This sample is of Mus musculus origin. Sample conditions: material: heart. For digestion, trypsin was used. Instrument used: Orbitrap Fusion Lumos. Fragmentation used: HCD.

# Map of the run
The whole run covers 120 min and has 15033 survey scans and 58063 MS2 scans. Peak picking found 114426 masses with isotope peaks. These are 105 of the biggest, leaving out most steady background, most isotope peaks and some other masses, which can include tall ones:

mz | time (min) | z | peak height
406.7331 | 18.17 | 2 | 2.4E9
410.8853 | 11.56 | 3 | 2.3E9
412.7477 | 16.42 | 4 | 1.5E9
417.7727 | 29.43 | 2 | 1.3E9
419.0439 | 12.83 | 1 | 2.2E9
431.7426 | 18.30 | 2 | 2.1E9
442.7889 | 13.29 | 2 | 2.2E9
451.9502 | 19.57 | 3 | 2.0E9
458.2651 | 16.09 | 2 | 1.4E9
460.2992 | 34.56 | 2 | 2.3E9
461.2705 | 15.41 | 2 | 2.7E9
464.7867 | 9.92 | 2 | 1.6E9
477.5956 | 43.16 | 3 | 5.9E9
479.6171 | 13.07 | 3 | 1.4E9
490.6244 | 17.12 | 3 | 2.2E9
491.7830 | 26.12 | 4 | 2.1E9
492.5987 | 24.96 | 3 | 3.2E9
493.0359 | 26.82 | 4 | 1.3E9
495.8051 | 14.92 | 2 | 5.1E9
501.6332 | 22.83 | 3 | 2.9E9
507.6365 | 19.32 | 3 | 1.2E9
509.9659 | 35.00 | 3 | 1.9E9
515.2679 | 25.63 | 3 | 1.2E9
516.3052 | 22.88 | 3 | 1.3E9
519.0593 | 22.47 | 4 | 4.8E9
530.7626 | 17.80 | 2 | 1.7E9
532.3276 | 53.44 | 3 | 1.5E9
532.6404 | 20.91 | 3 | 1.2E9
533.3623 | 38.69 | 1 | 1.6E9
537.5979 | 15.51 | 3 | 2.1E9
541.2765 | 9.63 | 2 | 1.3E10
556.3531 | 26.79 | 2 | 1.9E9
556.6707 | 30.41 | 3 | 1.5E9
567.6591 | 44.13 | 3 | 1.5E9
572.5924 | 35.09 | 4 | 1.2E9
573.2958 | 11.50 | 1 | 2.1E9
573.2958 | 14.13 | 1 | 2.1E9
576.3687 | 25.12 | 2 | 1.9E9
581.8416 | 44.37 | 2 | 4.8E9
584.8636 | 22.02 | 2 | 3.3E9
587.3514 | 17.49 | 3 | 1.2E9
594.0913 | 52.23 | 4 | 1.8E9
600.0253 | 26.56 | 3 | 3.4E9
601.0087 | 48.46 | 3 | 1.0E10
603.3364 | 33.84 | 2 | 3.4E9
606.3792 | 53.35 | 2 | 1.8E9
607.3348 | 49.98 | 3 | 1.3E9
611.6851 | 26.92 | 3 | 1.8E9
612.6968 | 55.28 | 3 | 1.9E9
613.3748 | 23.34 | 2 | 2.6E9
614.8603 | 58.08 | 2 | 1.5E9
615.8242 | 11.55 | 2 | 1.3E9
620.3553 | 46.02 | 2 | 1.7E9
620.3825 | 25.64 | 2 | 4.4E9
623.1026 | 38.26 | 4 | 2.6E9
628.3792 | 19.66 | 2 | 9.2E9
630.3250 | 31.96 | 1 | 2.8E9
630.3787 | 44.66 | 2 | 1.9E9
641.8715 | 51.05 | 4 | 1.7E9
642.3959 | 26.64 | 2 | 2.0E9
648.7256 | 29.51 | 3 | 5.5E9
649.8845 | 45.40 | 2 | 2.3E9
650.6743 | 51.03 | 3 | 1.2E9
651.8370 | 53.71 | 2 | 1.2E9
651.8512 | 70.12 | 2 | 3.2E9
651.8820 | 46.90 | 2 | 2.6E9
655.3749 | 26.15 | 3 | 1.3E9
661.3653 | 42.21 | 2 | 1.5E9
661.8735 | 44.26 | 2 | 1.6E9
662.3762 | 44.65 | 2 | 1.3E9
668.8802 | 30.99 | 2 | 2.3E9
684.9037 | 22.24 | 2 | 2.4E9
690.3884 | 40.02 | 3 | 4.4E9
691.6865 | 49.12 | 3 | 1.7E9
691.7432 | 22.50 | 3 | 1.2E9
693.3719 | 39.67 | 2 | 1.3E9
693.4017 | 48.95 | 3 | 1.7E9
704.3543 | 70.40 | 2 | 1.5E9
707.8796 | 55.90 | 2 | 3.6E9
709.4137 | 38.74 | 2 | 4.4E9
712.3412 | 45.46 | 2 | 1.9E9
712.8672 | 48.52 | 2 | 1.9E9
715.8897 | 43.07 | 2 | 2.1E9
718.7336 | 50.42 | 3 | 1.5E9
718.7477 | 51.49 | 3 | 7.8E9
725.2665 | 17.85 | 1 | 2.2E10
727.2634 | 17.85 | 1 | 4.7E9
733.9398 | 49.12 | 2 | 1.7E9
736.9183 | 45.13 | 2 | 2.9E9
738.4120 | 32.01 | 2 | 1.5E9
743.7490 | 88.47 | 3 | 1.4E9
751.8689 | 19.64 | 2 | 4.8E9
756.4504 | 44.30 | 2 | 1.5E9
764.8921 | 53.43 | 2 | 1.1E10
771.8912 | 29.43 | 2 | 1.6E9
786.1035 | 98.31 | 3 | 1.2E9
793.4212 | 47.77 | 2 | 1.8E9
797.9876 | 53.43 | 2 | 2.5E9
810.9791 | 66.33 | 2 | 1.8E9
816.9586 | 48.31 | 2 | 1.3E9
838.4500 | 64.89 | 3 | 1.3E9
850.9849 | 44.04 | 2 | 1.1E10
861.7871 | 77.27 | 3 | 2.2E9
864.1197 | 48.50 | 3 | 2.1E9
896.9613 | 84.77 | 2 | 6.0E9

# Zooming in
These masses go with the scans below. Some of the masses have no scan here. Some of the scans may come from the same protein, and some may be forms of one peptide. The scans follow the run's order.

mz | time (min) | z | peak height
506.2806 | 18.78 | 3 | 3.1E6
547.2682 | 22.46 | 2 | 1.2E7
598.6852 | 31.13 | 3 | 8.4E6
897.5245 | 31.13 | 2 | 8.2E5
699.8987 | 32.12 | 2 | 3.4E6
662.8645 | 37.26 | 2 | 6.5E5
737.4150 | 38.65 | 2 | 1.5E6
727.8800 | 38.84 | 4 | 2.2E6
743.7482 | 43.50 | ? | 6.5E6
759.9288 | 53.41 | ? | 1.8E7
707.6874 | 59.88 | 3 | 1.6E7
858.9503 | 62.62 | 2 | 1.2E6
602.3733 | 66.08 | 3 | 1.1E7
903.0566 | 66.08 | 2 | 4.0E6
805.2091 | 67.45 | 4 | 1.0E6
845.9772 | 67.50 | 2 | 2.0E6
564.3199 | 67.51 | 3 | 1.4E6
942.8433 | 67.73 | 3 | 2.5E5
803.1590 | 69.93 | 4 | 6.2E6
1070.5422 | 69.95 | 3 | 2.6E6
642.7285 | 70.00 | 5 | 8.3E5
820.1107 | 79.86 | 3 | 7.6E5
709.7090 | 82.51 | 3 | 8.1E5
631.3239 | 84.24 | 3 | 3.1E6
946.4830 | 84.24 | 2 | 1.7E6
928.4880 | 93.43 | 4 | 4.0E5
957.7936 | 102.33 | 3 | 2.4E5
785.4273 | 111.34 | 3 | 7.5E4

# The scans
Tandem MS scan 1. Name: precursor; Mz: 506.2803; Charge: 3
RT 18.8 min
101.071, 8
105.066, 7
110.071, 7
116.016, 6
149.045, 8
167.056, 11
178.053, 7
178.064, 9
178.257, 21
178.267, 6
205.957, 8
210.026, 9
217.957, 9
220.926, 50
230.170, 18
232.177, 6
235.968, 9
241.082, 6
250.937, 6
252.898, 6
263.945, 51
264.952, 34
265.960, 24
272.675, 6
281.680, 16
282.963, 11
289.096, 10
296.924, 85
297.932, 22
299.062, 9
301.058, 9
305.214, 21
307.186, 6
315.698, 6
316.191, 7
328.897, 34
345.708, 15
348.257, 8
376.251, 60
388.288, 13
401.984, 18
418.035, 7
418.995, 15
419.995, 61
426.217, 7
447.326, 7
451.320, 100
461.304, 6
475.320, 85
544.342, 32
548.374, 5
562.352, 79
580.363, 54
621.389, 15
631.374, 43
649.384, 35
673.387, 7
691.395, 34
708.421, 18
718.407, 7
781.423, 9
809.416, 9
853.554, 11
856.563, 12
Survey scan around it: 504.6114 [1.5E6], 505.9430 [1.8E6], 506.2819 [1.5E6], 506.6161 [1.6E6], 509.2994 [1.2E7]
Putative peptide: (tmtpro)-AVSSC(cam)QEK(tmtpro)
Reliability: 99%
Protein: Cation-independent mannose-6-phosphate receptor (Igf2r, Q07113)
Identified fragments: 451.320 [y1], 580.363 [y2], 708.421 [y3], 376.251 [b1], 475.320 [b2], 562.352 [b3], 649.384 [b4], 809.416 [b5], 281.680 [y2-H2O++], 691.395 [y3-NH3], 345.708 [y3-H2O++], 426.217 [y4-NH3++], 544.342 [b3-H2O], 631.374 [b4-H2O], 348.257 [a1], 447.326 [a2], 621.389 [a4], 781.423 [a5], 289.096 [int(C(cam)Q)], 101.071 [imm Q], 305.214 [cleaved tag]

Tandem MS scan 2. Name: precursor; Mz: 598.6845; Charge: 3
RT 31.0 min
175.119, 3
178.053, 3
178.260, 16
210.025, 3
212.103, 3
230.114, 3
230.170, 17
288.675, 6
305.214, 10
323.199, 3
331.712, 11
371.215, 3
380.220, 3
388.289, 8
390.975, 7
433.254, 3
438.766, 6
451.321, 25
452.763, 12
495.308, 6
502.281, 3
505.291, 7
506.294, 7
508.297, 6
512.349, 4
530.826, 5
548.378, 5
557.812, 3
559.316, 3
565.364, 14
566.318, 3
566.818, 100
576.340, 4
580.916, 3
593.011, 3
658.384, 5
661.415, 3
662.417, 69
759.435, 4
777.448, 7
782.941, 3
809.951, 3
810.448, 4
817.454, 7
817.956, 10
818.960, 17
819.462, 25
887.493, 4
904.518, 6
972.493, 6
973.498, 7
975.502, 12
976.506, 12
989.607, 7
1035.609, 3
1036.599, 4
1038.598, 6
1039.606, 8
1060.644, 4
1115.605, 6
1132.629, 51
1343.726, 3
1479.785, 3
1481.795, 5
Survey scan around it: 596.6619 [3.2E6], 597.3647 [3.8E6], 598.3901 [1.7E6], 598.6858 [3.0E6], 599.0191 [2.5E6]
Putative peptide: (tmtpro)-RDVTQLDPNK(tmtpro)
Reliability: 99%
Protein: FAS-associated factor 1 (Faf1, P54731)
Identified fragments: 451.321 [y1], 565.364 [y2], 662.417 [y3], 331.712 [y3++], 777.448 [y4], 576.340 [b2], 288.675 [b2++], 904.518 [b5], 452.763 [b5++], 1132.629 [b7], 566.818 [b7++], 1343.726 [b9], 323.199 [y3-NH3++], 559.316 [b2-NH3], 658.384 [b3-NH3], 759.435 [b4-NH3], 380.220 [b4-NH3++], 887.493 [b5-NH3], 1115.605 [b7-NH3], 557.812 [b7-H2O++], 593.011 [precursor-NH3+++], 212.103 [int(PN)], 230.114 [int(TQ)], 305.214 [cleaved tag]

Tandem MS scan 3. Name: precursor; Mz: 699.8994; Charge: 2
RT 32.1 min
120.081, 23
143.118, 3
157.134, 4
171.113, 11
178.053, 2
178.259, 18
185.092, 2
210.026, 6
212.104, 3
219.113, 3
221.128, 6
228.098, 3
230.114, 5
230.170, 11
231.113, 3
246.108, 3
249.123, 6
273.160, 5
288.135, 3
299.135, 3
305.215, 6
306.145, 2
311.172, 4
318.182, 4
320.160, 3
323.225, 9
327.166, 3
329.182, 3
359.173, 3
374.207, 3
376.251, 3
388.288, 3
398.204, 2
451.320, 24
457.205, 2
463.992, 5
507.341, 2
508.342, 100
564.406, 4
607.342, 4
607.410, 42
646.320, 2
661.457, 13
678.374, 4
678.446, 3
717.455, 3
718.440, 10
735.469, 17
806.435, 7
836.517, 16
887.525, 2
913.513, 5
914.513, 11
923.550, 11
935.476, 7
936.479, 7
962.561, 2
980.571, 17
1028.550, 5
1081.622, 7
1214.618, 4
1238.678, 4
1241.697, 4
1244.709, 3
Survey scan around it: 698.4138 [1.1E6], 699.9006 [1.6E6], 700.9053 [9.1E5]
Putative peptide: VAFTGSTQVGK(tmtpro)
Reliability: 99%
Protein: Aldehyde dehydrogenase 1A1 (Aldh1a1, P24549)
Identified fragments: 451.320 [y1], 508.342 [y2], 607.410 [y3], 735.469 [y4], 836.517 [y5], 923.550 [y6], 980.571 [y7], 1081.622 [y8], 171.113 [b2], 318.182 [b3], 717.455 [y4-H2O], 718.440 [y4-NH3], 962.561 [y7-H2O], 646.320 [b7-H2O], 143.118 [a2], 212.104 [int(TQ-H2O)], 219.113 [int(AF)], 221.128 [int(FT-CO)], 228.098 [int(TGS-H2O)], 230.114 [int(TQ)], 231.113 [int(FT-H2O)], 246.108 [int(TGS)], 249.123 [int(FT)], 288.135 [int(FTG-H2O)], 306.145 [int(FTG)], 311.172 [int(TQV-H2O)], 320.160 [int(AFT)], 329.182 [int(TQV)], 120.081 [imm F], 305.215 [cleaved tag]

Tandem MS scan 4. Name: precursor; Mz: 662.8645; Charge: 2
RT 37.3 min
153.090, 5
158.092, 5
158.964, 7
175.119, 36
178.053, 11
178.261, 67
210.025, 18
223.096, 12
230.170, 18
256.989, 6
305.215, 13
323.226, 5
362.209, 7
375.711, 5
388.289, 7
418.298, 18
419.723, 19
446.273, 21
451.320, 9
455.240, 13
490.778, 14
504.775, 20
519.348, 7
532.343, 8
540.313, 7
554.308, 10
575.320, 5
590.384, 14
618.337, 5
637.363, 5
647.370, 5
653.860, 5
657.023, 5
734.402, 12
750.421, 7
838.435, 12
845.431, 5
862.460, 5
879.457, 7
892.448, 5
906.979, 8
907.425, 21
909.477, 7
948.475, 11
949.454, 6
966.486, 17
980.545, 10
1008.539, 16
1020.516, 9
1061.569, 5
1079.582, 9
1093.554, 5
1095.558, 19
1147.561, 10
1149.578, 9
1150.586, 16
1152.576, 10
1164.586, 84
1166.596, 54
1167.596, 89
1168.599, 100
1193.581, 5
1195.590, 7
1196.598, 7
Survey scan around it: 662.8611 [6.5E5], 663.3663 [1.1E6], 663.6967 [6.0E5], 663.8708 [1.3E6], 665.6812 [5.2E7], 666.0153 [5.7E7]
Putative peptide: (tmtpro)-LTAC(cam)ESLAR
Reliability: 99%
Protein: Hepatocyte growth factor activator serine protease (Hgfac, Q9R098)
Identified fragments: 175.119 [y1], 446.273 [y4], 575.320 [y5], 907.425 [y8], 418.298 [b1], 519.348 [b2], 590.384 [b3], 750.421 [b4], 879.457 [b5], 966.486 [b6], 1079.582 [b7], 158.092 [y1-NH3], 948.475 [b6-H2O], 1061.569 [b7-H2O], 653.860 [precursor-H2O++], 305.215 [cleaved tag]

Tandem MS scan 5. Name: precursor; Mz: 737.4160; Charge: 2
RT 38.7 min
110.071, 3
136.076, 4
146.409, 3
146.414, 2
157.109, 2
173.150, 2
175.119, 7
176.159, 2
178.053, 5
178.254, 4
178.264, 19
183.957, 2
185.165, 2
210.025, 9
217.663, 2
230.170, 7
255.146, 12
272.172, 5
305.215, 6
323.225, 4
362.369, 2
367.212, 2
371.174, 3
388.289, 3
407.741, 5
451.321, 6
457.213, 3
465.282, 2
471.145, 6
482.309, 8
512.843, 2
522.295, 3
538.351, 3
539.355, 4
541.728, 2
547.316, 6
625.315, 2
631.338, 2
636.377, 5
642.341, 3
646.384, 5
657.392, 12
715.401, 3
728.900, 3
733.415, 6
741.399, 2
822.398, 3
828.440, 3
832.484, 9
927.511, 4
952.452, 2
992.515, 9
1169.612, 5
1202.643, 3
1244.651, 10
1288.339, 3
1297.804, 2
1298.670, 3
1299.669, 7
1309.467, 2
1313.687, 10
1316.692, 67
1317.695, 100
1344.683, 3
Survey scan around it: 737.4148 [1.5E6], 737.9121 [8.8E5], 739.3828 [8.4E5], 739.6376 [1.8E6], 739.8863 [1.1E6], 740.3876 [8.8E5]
Putative peptide: (tmtpro)-GGQVSVC(cam)PLPR
Reliability: 99%
Protein: Integrin alpha-M (Itgam, P05555)
Identified fragments: 175.119 [y1], 272.172 [y2], 482.309 [y4], 642.341 [y5], 828.440 [y7], 927.511 [y8], 547.316 [b3], 646.384 [b4], 733.415 [b5], 832.484 [b6], 992.515 [b7], 1202.643 [b9], 157.109 [y1-H2O], 255.146 [y2-NH3], 465.282 [y4-NH3], 625.315 [y5-NH3], 715.401 [b5-H2O], 728.900 [precursor-NH3++], 371.174 [int(C(cam)PL)], 305.215 [cleaved tag]

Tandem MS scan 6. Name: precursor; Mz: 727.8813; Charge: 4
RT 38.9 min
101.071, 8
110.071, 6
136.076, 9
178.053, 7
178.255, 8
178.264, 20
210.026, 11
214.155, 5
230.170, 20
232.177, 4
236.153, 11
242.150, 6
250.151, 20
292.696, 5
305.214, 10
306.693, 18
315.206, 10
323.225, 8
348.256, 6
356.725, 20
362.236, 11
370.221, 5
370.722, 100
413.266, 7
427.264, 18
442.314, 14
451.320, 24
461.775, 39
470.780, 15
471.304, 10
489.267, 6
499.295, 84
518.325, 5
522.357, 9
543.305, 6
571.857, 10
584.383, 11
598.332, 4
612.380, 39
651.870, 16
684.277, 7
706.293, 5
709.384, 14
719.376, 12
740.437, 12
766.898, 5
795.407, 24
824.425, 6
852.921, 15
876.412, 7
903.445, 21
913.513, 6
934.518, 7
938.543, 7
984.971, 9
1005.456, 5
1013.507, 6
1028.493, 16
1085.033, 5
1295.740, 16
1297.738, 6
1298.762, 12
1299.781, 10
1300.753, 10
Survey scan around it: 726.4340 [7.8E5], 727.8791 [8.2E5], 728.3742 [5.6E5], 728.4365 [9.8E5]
Putative peptide: (tmtpro)-GHIQLSYTDGDDC(cam)GSDK(tmtpro)K(tmtpro)
Reliability: 99%
Protein: Cation-independent mannose-6-phosphate receptor (Igf2r, Q07113)
Identified fragments: 451.320 [y1], 442.314 [y2++], 571.857 [y5++], 651.870 [y6++], 709.384 [y7++], 766.898 [y8++], 795.407 [y9++], 852.921 [y10++], 903.445 [y11++], 984.971 [y12++], 1028.493 [y13++], 1085.033 [y14++], 362.236 [b1], 499.295 [b2], 250.151 [b2++], 612.380 [b3], 306.693 [b3++], 740.437 [b4], 370.722 [b4++], 427.264 [b5++], 470.780 [b6++], 461.775 [b6-H2O++], 543.305 [b7-H2O++], 471.304 [a2], 584.383 [a3], 214.155 [int(IQ-CO)], 242.150 [int(IQ)], 101.071 [imm Q], 110.071 [imm H], 136.076 [imm Y], 305.214 [cleaved tag]

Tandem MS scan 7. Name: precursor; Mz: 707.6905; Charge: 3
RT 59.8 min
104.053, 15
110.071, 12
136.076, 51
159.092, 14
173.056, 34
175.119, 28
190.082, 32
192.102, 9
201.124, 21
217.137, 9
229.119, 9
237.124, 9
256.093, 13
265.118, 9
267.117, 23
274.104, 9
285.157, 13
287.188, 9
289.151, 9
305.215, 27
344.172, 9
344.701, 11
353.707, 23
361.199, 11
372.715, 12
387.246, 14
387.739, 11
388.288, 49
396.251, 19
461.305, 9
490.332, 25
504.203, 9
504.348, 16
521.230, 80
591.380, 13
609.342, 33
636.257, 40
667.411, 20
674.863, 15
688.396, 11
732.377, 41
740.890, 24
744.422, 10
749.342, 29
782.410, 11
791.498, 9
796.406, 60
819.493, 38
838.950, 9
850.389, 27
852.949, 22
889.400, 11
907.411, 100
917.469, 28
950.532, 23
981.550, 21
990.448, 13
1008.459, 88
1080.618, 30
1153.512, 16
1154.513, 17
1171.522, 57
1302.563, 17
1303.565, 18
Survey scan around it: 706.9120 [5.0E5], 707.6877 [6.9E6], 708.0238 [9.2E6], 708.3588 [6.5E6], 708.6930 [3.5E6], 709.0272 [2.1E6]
Putative peptide: no peptide assigned

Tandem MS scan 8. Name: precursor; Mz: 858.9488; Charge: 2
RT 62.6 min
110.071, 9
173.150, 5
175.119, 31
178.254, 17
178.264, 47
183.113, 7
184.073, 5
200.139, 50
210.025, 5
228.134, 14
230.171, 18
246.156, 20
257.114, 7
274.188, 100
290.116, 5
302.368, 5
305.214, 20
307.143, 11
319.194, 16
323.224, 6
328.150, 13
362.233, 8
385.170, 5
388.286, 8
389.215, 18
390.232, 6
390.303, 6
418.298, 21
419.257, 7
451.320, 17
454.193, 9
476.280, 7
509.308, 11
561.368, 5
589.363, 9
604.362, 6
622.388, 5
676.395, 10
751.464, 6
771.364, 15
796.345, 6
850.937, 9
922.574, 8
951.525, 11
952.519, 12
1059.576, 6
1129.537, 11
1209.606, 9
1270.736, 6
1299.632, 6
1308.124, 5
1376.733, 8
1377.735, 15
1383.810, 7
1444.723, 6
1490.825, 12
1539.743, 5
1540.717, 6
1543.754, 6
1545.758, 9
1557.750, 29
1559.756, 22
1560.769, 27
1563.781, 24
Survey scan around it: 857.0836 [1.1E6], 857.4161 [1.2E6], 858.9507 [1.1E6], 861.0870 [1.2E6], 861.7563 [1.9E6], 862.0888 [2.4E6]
Putative peptide: (tmtpro)-NGISFQVYDDVR
Reliability: 99%
Protein: Hydroxyacid-oxoacid transhydrogenase, mitochondrial (Adhfe1, Q8R0N6)
Identified fragments: 175.119 [y1], 274.188 [y2], 389.215 [y3], 419.257 [b1], 476.280 [b2], 589.363 [b3], 676.395 [b4], 951.525 [b6], 561.368 [a3], 305.214 [cleaved tag]

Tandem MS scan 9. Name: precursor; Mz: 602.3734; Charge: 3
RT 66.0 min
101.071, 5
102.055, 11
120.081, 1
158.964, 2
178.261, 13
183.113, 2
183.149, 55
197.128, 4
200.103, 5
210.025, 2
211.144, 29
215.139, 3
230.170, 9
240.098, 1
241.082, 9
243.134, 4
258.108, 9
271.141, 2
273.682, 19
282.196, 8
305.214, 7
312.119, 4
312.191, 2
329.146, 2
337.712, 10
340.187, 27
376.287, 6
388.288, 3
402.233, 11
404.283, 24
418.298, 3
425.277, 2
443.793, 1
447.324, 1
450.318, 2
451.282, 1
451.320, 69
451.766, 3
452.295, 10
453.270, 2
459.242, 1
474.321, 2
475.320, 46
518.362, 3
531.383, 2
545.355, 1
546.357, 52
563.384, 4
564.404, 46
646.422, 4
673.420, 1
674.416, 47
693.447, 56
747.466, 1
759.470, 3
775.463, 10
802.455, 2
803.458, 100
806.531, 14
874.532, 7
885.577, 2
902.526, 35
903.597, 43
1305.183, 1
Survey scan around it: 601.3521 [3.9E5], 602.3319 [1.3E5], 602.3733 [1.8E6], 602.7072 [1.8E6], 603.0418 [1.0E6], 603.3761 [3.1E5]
Putative peptide: (tmtpro)-VAAQEVPIEIK(tmtpro)
Reliability: 99%
Protein: Acyl-coenzyme A thioesterase 8 (Acot8, P58137)
Identified fragments: 451.320 [y1], 564.404 [y2], 693.447 [y3], 806.531 [y4], 452.295 [y5++], 404.283 [b1], 475.320 [b2], 546.357 [b3], 674.416 [b4], 803.458 [b5], 902.526 [b6], 885.577 [y5-H2O], 376.287 [a1], 447.324 [a2], 518.362 [a3], 646.422 [a4], 775.463 [a5], 874.532 [a6], 183.149 [int(PI-CO)], 197.128 [int(VP)], 200.103 [int(AQ)], 211.144 [int(PI)], 215.139 [int(IE-CO)], 240.098 [int(QE-H2O)], 243.134 [int(IE)], 258.108 [int(QE)], 271.141 [int(AAQ)], 329.146 [int(AQE)], 340.187 [int(PIE)], 453.270 [int(PIEI)], 101.071 [imm Q], 102.055 [imm E], 305.214 [cleaved tag]

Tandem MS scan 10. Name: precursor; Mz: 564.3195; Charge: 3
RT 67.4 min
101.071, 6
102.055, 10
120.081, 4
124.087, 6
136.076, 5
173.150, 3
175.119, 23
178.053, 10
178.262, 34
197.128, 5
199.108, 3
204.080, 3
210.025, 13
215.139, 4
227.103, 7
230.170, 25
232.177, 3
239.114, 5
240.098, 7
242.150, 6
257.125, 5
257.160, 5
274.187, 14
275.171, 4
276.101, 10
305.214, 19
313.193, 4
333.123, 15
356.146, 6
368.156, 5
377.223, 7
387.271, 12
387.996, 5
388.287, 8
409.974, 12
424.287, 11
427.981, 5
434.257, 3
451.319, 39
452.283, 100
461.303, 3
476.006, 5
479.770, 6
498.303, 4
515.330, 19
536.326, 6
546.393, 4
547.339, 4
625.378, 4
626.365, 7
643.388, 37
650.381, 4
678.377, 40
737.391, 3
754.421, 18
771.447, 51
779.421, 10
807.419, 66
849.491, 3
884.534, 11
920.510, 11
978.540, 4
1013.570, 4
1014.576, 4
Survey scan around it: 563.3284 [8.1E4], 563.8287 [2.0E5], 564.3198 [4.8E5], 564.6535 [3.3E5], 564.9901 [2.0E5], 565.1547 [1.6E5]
Putative peptide: (tmtpro)-FPEEIQQQIVR
Reliability: 99%
Protein: AP-3 complex subunit sigma-2 (Ap3s2, Q8BSZ2)
Identified fragments: 175.119 [y1], 274.187 [y2], 387.271 [y3], 515.330 [y4], 643.388 [y5], 771.447 [y6], 884.534 [y7], 1013.570 [y8], 452.283 [b1], 678.377 [b3], 807.419 [b4], 920.510 [b5], 257.160 [y2-NH3], 498.303 [y4-NH3], 626.365 [y5-NH3], 754.421 [y6-NH3], 434.257 [y7-NH3++], 424.287 [a1], 650.381 [a3], 779.421 [a4], 199.108 [int(PE-CO)], 227.103 [int(PE)], 242.150 [int(IQ)], 257.125 [int(QQ)], 356.146 [int(PEE)], 101.071 [imm Q], 102.055 [imm E], 120.081 [imm F], 305.214 [cleaved tag], 1014.576 [y8 13C]

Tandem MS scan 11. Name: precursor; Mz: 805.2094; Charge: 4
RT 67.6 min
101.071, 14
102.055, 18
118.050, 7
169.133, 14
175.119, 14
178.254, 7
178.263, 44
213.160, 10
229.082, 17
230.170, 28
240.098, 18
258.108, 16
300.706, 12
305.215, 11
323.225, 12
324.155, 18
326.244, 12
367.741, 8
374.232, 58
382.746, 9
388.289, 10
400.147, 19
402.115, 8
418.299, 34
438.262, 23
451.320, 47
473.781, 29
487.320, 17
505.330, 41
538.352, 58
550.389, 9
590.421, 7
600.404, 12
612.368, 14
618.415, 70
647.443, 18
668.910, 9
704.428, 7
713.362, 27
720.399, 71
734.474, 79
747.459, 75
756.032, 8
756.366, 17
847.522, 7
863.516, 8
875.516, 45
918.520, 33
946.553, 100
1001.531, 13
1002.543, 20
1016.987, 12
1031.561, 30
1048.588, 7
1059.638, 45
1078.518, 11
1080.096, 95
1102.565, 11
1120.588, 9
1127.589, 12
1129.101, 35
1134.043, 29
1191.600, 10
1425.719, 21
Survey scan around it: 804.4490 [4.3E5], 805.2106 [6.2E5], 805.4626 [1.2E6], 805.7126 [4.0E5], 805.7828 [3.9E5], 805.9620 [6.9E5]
Putative peptide: (tmtpro)-LSLEQALPPEPK(tmtpro)EENAEPVSK(tmtpro)
Reliability: 99%
Protein: FAS-associated factor 1 (Faf1, P54731)
Identified fragments: 451.320 [y1], 538.352 [y2], 734.474 [y4], 367.741 [y4++], 863.516 [y5], 1048.588 [y7], 918.520 [y11++], 1031.561 [y13++], 1080.096 [y14++], 720.399 [y14+++], 418.299 [b1], 505.330 [b2], 618.415 [b3], 747.459 [b4], 875.516 [b5], 946.553 [b6], 1059.638 [b7], 487.320 [b2-H2O], 600.404 [b3-H2O], 590.421 [a3], 847.522 [a5], 240.098 [int(EQ-H2O)], 258.108 [int(EQ)], 324.155 [int(PPE)], 101.071 [imm Q], 102.055 [imm E], 305.215 [cleaved tag]

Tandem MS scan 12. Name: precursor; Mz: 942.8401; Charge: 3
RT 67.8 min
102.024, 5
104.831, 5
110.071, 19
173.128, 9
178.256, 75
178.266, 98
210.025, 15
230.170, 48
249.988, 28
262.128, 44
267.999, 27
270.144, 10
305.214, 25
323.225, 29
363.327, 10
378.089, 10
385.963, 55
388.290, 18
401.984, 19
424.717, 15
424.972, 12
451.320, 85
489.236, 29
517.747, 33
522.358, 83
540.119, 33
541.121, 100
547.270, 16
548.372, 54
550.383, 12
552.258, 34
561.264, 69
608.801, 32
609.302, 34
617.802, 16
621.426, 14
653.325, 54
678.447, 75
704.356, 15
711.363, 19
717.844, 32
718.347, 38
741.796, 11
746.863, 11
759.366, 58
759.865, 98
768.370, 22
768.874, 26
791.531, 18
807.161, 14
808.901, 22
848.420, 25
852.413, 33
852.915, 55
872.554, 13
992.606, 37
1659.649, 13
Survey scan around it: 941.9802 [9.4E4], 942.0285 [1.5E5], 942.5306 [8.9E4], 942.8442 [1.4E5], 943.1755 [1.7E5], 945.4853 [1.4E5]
Putative peptide: (tmtpro)-YENHEGSLAETVSISNLGVAK(tmtpro)
Reliability: 99%
Protein: Cation-independent mannose-6-phosphate receptor (Igf2r, Q07113)
Identified fragments: 451.320 [y1], 522.358 [y2], 621.426 [y3], 678.447 [y4], 791.531 [y5], 992.606 [y7], 711.363 [b3], 848.420 [b4], 424.717 [b4++], 489.236 [b5++], 517.747 [b6++], 561.264 [b7++], 617.802 [b8++], 653.325 [b9++], 717.844 [b10++], 768.370 [b11++], 552.258 [b7-H2O++], 608.801 [b8-H2O++], 759.366 [b11-H2O++], 808.901 [b12-H2O++], 852.413 [b13-H2O++], 110.071 [imm H], 305.214 [cleaved tag], 609.302 [b8-H2O++ 13C], 718.347 [b10++ 13C], 759.865 [b11-H2O++ 13C], 768.874 [b11++ 13C], 852.915 [b13-H2O++ 13C]

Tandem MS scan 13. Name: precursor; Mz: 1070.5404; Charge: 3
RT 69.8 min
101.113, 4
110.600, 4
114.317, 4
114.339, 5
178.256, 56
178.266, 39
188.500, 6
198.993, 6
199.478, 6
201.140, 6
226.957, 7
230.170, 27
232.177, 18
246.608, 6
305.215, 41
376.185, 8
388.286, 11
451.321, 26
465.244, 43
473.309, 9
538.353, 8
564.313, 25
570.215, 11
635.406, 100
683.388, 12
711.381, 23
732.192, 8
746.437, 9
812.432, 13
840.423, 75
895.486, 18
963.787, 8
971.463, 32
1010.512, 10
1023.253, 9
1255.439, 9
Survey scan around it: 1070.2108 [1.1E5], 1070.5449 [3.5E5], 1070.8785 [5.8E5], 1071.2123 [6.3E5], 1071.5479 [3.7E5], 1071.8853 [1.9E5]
Putative peptide: (tmtpro)-C(cam)VFEMPNENDK(tmtpro)LNDMEPSK(tmtpro)
Reliability: 99%
Protein: Vesicle-associated membrane protein-associated protein A (Vapa, Q9WV55)
Identified fragments: 451.321 [y1], 538.353 [y2], 635.406 [y3], 895.486 [y5], 1010.512 [y6], 465.244 [b1], 564.313 [b2], 711.381 [b3], 840.423 [b4], 971.463 [b5], 746.437 [y4-H2O], 683.388 [a3], 812.432 [a4], 376.185 [int(VFE)], 570.215 [int(PNEND)], 305.215 [cleaved tag]

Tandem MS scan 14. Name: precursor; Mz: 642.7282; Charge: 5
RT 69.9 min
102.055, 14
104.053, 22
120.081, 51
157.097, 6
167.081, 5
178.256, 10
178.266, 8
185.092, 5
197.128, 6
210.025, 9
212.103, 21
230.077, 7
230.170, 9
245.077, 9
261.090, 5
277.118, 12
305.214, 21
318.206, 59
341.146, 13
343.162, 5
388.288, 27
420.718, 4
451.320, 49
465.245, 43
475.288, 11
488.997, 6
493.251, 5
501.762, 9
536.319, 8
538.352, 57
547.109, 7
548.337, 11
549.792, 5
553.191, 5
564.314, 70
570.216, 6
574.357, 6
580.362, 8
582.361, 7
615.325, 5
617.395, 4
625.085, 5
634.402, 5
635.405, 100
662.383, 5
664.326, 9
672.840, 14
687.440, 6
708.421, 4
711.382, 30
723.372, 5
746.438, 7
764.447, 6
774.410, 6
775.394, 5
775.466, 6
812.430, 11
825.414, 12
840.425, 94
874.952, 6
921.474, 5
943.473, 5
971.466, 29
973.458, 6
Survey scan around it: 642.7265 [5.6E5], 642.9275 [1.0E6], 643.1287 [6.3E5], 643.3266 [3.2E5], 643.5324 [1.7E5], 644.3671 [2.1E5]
Same neutral mass as scan 13, at another charge and at about the same time. Recurring here: that scan's b1, b2, b3, b4, b5, y1, y2 and y3.
Putative peptide: (tmtpro)-C(cam)VFEMPNENDK(tmtpro)LNDMEPSK(tmtpro)
Reliability: 99%
Protein: Vesicle-associated membrane protein-associated protein A (Vapa, Q9WV55)
Identified fragments: 451.320 [y1], 538.352 [y2], 635.405 [y3], 318.206 [y3++], 764.447 [y4], 465.245 [b1], 564.314 [b2], 711.382 [b3], 840.425 [b4], 971.466 [b5], 617.395 [y3-H2O], 746.438 [y4-H2O], 536.319 [a2], 812.430 [a4], 943.473 [a5], 157.097 [int(PS-CO)], 167.081 [int(PS-H2O)], 185.092 [int(PS)], 212.103 [int(PN)], 230.077 [int(ND)], 261.090 [int(EM)], 277.118 [int(FE)], 341.146 [int(PNE)], 343.162 [int(LND)], 548.337 [int(DK(tmtpro))], 570.216 [int(PNEND)], 662.383 [int(NDK(tmtpro))], 775.466 [int(NDK(tmtpro)L)], 102.055 [imm E], 104.053 [imm M], 120.081 [imm F], 305.214 [cleaved tag]

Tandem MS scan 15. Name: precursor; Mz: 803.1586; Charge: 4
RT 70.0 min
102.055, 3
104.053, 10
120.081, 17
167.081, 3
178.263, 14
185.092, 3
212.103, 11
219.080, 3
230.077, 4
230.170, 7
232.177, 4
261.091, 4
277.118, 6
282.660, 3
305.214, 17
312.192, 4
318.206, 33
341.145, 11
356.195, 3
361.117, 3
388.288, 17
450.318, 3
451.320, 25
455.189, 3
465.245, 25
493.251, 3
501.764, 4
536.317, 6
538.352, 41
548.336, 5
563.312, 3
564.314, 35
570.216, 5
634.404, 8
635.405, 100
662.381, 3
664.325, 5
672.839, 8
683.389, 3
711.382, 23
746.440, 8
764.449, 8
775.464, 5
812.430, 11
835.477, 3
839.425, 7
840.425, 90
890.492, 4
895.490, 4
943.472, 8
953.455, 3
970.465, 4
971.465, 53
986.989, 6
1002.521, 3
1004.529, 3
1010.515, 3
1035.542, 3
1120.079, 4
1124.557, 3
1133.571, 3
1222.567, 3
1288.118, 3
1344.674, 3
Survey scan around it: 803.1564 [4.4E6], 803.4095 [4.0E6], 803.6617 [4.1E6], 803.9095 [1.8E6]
Same neutral mass as scan 14, in a different charge state and at about the same time. Recurring here: scan 14's b3, b4, b5, y1, y2, y3, y3++ and y4.
Putative peptide: (tmtpro)-C(cam)VFEMPNENDK(tmtpro)LNDMEPSK(tmtpro)
Reliability: 99%
Protein: Vesicle-associated membrane protein-associated protein A (Vapa, Q9WV55)
Identified fragments: 451.320 [y1], 538.352 [y2], 635.405 [y3], 318.206 [y3++], 764.449 [y4], 895.490 [y5], 1010.515 [y6], 1124.557 [y7], 835.477 [y9++], 1120.079 [y14++], 465.245 [b1], 564.314 [b2], 711.382 [b3], 840.425 [b4], 971.465 [b5], 986.989 [b11++], 1288.118 [b16++], 746.440 [y4-H2O], 953.455 [b5-H2O], 536.317 [a2], 683.389 [a3], 812.430 [a4], 943.472 [a5], 167.081 [int(PS-H2O)], 185.092 [int(PS)], 212.103 [int(PN)], 230.077 [int(ND)], 261.091 [int(EM)], 277.118 [int(FE)], 341.145 [int(PNE)], 361.117 [int(NDM)], 455.189 [int(PNEN)], 548.336 [int(DK(tmtpro))], 570.216 [int(PNEND)], 662.381 [int(NDK(tmtpro))], 775.464 [int(NDK(tmtpro)L)], 1002.521 [int(PNENDK(tmtpro))], 102.055 [imm E], 104.053 [imm M], 120.081 [imm F], 305.214 [cleaved tag]

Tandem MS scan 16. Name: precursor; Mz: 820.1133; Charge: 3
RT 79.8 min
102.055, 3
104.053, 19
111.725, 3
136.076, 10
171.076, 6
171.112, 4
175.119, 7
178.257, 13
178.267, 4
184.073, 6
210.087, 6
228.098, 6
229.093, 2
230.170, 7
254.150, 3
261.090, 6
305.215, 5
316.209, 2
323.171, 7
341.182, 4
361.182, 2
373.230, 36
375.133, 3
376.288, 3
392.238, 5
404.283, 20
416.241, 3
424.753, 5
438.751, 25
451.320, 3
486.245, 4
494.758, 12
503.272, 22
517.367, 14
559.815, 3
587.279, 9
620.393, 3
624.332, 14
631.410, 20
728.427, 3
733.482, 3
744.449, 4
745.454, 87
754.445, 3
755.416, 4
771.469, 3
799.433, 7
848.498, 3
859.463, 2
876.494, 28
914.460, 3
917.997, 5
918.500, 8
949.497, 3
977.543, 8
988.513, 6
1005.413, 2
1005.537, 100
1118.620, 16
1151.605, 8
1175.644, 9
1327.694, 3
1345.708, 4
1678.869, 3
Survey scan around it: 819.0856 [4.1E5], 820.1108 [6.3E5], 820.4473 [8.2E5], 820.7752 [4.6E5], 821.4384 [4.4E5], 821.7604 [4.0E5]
Putative peptide: (tmtpro)-FGDPLDYK(tmtpro)DVIPEADR
Reliability: 90%
Protein: Integrin alpha-M (Itgam, P05555)
Identified fragments: 175.119 [y1], 361.182 [y3], 587.279 [y5], 799.433 [y7], 914.460 [y8], 755.416 [y10++], 917.997 [y13++], 624.332 [b3], 949.497 [b6], 102.055 [imm E], 136.076 [imm Y], 305.215 [cleaved tag], 918.500 [y13++ 13C]

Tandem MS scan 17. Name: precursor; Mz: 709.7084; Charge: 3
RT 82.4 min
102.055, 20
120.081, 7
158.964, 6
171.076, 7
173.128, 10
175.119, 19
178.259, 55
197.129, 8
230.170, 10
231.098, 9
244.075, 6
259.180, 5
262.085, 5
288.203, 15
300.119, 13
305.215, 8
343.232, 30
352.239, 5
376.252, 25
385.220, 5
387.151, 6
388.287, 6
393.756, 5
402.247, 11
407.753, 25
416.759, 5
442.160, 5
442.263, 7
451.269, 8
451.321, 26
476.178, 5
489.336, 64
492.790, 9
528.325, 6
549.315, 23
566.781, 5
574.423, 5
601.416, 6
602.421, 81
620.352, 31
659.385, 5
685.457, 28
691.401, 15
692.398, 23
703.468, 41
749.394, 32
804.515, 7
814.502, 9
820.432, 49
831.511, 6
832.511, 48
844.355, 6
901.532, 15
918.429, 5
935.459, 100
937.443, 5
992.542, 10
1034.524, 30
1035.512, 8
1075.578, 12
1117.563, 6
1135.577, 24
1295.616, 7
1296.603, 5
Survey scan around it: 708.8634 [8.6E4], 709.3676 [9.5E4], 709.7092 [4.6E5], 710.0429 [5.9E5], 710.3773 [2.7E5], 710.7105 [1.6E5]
Putative peptide: (tmtpro)-ALLTEC(cam)TVDAEAFNLR
Reliability: 99%
Protein: Rabankyrin-5 (Ankfy1, Q810B6)
Identified fragments: 175.119 [y1], 288.203 [y2], 402.247 [y3], 549.315 [y4], 620.352 [y5], 749.394 [y6], 820.432 [y7], 935.459 [y8], 1034.524 [y9], 1135.577 [y10], 1295.616 [y11], 376.252 [b1], 489.336 [b2], 602.421 [b3], 703.468 [b4], 832.511 [b5], 992.542 [b6], 385.220 [y3-NH3], 918.429 [y8-NH3], 1117.563 [y10-H2O], 685.457 [b4-H2O], 814.502 [b5-H2O], 1075.578 [b7-H2O], 574.423 [a3], 804.515 [a5], 231.098 [int(TE)], 244.075 [int(C(cam)T-H2O)], 262.085 [int(C(cam)T)], 387.151 [int(DAEA)], 476.178 [int(C(cam)TVD)], 102.055 [imm E], 120.081 [imm F], 305.215 [cleaved tag]

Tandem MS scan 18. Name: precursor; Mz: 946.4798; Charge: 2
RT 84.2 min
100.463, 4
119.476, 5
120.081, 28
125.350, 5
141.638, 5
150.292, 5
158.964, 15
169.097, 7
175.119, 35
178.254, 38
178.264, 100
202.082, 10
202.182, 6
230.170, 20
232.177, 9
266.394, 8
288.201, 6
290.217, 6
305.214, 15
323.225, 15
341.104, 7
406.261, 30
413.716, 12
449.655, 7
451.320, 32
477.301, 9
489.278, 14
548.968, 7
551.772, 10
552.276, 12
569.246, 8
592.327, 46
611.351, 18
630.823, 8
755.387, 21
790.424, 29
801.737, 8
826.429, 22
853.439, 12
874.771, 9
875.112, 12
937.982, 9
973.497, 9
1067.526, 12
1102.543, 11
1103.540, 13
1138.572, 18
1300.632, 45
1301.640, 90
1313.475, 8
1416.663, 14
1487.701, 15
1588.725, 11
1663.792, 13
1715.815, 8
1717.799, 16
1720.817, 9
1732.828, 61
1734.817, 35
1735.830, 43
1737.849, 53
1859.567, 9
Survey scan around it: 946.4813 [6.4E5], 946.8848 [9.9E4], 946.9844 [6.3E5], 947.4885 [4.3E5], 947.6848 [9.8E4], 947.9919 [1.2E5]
Putative peptide: (tmtpro)-TADYAFEMAVSNIR
Reliability: 99%
Protein: Hydroxyacid-oxoacid transhydrogenase, mitochondrial (Adhfe1, Q8R0N6)
Identified fragments: 175.119 [y1], 288.201 [y2], 489.278 [y4], 790.424 [y7], 1300.632 [y11], 406.261 [b1], 477.301 [b2], 592.327 [b3], 755.387 [b4], 826.429 [b5], 973.497 [b6], 1102.543 [b7], 937.982 [precursor-NH3++], 120.081 [imm F], 305.214 [cleaved tag], 1103.540 [b7 13C]

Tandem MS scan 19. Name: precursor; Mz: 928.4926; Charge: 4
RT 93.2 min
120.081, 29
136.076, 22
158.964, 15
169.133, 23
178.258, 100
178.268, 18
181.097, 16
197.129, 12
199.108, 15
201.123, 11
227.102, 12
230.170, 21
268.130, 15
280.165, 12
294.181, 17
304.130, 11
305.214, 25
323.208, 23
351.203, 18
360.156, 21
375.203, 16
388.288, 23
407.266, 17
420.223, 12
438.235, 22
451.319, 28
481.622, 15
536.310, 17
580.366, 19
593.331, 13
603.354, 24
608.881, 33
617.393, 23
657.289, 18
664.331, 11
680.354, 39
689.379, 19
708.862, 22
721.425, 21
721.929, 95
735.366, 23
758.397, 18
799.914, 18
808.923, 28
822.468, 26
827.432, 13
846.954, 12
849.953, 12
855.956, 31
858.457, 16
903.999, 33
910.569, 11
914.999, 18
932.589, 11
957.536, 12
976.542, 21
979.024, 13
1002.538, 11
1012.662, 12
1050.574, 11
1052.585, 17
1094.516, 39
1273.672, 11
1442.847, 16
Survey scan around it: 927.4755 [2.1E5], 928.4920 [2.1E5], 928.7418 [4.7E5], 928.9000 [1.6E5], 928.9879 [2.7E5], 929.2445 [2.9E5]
Putative peptide: (tmtpro)-VRDGPQWTDGVTVLQYVDGDLC(cam)PDK(tmtpro)IR
Reliability: 90%
Protein: Cation-independent mannose-6-phosphate receptor (Igf2r, Q07113)
Identified fragments: 932.589 [y5], 603.354 [y7++], 689.379 [y9++], 957.536 [b6], 680.354 [b9++], 708.862 [b10++], 758.397 [b11++], 808.923 [b12++], 858.457 [b13++], 914.999 [b14++], 979.024 [b15++], 799.914 [b12-H2O++], 136.076 [imm Y], 305.214 [cleaved tag]

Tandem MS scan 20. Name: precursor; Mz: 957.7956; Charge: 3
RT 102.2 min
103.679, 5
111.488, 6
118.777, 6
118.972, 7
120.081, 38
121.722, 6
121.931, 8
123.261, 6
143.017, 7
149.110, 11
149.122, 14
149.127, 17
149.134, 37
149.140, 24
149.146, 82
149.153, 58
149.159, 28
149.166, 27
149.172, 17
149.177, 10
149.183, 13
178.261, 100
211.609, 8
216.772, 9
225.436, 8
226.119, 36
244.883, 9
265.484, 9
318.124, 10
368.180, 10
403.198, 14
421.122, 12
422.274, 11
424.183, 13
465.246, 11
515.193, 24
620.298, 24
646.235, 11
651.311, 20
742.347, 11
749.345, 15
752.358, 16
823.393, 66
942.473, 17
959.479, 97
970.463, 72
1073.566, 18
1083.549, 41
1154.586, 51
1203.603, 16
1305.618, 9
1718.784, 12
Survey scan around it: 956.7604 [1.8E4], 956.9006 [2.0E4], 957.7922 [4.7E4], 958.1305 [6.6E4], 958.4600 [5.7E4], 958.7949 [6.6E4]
Putative peptide: (tmtpro)-C(cam)GETAFIAPQC(cam)EMIPIEWVC(cam)R
Reliability: 99%
Protein: Bifunctional phosphoribosylaminoimidazole carboxylase/phosphoribosylaminoimidazole succinocarboxamide synthetase (Paics, Q9DCL9)
Identified fragments: 620.298 [y4], 749.345 [y5], 959.479 [y7], 1203.603 [y9], 465.246 [b1], 651.311 [b3], 752.358 [b4], 823.393 [b5], 970.463 [b6], 1083.549 [b7], 1154.586 [b8], 318.124 [y2-NH3], 942.473 [a6], 421.122 [int(C(cam)EM)], 515.193 [int(PQC(cam)E)], 646.235 [int(PQC(cam)EM)], 120.081 [imm F]

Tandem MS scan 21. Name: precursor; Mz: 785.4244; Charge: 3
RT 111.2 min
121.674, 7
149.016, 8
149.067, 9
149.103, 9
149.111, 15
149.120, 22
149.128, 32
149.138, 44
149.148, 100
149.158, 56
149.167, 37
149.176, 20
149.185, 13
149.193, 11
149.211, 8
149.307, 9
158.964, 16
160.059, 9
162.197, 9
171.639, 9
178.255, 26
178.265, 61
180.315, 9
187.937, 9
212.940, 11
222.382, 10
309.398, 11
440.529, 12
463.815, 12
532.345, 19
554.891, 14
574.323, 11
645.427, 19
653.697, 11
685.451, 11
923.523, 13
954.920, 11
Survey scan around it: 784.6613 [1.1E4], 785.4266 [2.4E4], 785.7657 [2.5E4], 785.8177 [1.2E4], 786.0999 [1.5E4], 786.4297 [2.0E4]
Putative peptide: none found

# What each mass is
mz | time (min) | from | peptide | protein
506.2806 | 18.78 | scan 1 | (tmtpro)-AVSSC(cam)QEK(tmtpro) | Igf2r
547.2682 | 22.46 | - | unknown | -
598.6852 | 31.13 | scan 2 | (tmtpro)-RDVTQLDPNK(tmtpro) | Faf1
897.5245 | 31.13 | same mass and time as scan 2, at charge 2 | (tmtpro)-RDVTQLDPNK(tmtpro) | Faf1
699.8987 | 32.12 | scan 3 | VAFTGSTQVGK(tmtpro) | Aldh1a1
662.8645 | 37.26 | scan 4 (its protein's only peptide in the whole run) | (tmtpro)-LTAC(cam)ESLAR | Hgfac (rests on one peptide)
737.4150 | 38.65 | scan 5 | (tmtpro)-GGQVSVC(cam)PLPR | Itgam
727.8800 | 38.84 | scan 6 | (tmtpro)-GHIQLSYTDGDDC(cam)GSDK(tmtpro)K(tmtpro) | Igf2r
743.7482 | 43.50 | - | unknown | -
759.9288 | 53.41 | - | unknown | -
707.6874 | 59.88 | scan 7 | unknown | -
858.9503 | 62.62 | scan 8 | (tmtpro)-NGISFQVYDDVR | Adhfe1
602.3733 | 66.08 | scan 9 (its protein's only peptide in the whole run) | (tmtpro)-VAAQEVPIEIK(tmtpro) | Acot8 (rests on one peptide)
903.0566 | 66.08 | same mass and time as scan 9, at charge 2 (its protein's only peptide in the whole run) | (tmtpro)-VAAQEVPIEIK(tmtpro) | Acot8 (rests on one peptide)
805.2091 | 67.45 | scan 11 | (tmtpro)-LSLEQALPPEPK(tmtpro)EENAEPVSK(tmtpro) | Faf1
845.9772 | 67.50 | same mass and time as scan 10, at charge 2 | (tmtpro)-FPEEIQQQIVR | Ap3s2
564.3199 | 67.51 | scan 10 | (tmtpro)-FPEEIQQQIVR | Ap3s2
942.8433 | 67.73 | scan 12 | (tmtpro)-YENHEGSLAETVSISNLGVAK(tmtpro) | Igf2r
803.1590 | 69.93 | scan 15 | (tmtpro)-C(cam)VFEMPNENDK(tmtpro)LNDMEPSK(tmtpro) | Vapa
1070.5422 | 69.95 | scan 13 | (tmtpro)-C(cam)VFEMPNENDK(tmtpro)LNDMEPSK(tmtpro) | Vapa
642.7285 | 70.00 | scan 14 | (tmtpro)-C(cam)VFEMPNENDK(tmtpro)LNDMEPSK(tmtpro) | Vapa
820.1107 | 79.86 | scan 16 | (tmtpro)-FGDPLDYK(tmtpro)DVIPEADR | Itgam
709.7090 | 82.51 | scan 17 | (tmtpro)-ALLTEC(cam)TVDAEAFNLR | Ankfy1
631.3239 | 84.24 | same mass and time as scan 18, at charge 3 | (tmtpro)-TADYAFEMAVSNIR | Adhfe1
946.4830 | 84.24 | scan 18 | (tmtpro)-TADYAFEMAVSNIR | Adhfe1
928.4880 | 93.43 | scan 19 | (tmtpro)-VRDGPQWTDGVTVLQYVDGDLC(cam)PDK(tmtpro)IR | Igf2r
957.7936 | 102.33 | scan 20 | (tmtpro)-C(cam)GETAFIAPQC(cam)EMIPIEWVC(cam)R | Paics
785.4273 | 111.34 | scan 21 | unknown | -

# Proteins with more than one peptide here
- Scans 1, 6, 12 and 19: 4 peptides of Cation-independent mannose-6-phosphate receptor (Igf2r, Q07113). These scans cover residues 554-571, 827-847, 1271-1278 and 1433-1459 of its 2483 residues.
- Scans 2 and 11: 2 peptides of FAS-associated factor 1 (Faf1, P54731). These scans cover residues 554-574 and 621-630 of its 649 residues.
- Scans 5 and 16: 2 peptides of Integrin alpha-M (Itgam, P05555). These scans cover residues 262-277 and 488-498 of its 1153 residues.
- Scans 8 and 18: 2 peptides of Hydroxyacid-oxoacid transhydrogenase, mitochondrial (Adhfe1, Q8R0N6). These scans cover residues 40-53 and 98-109 of its 465 residues.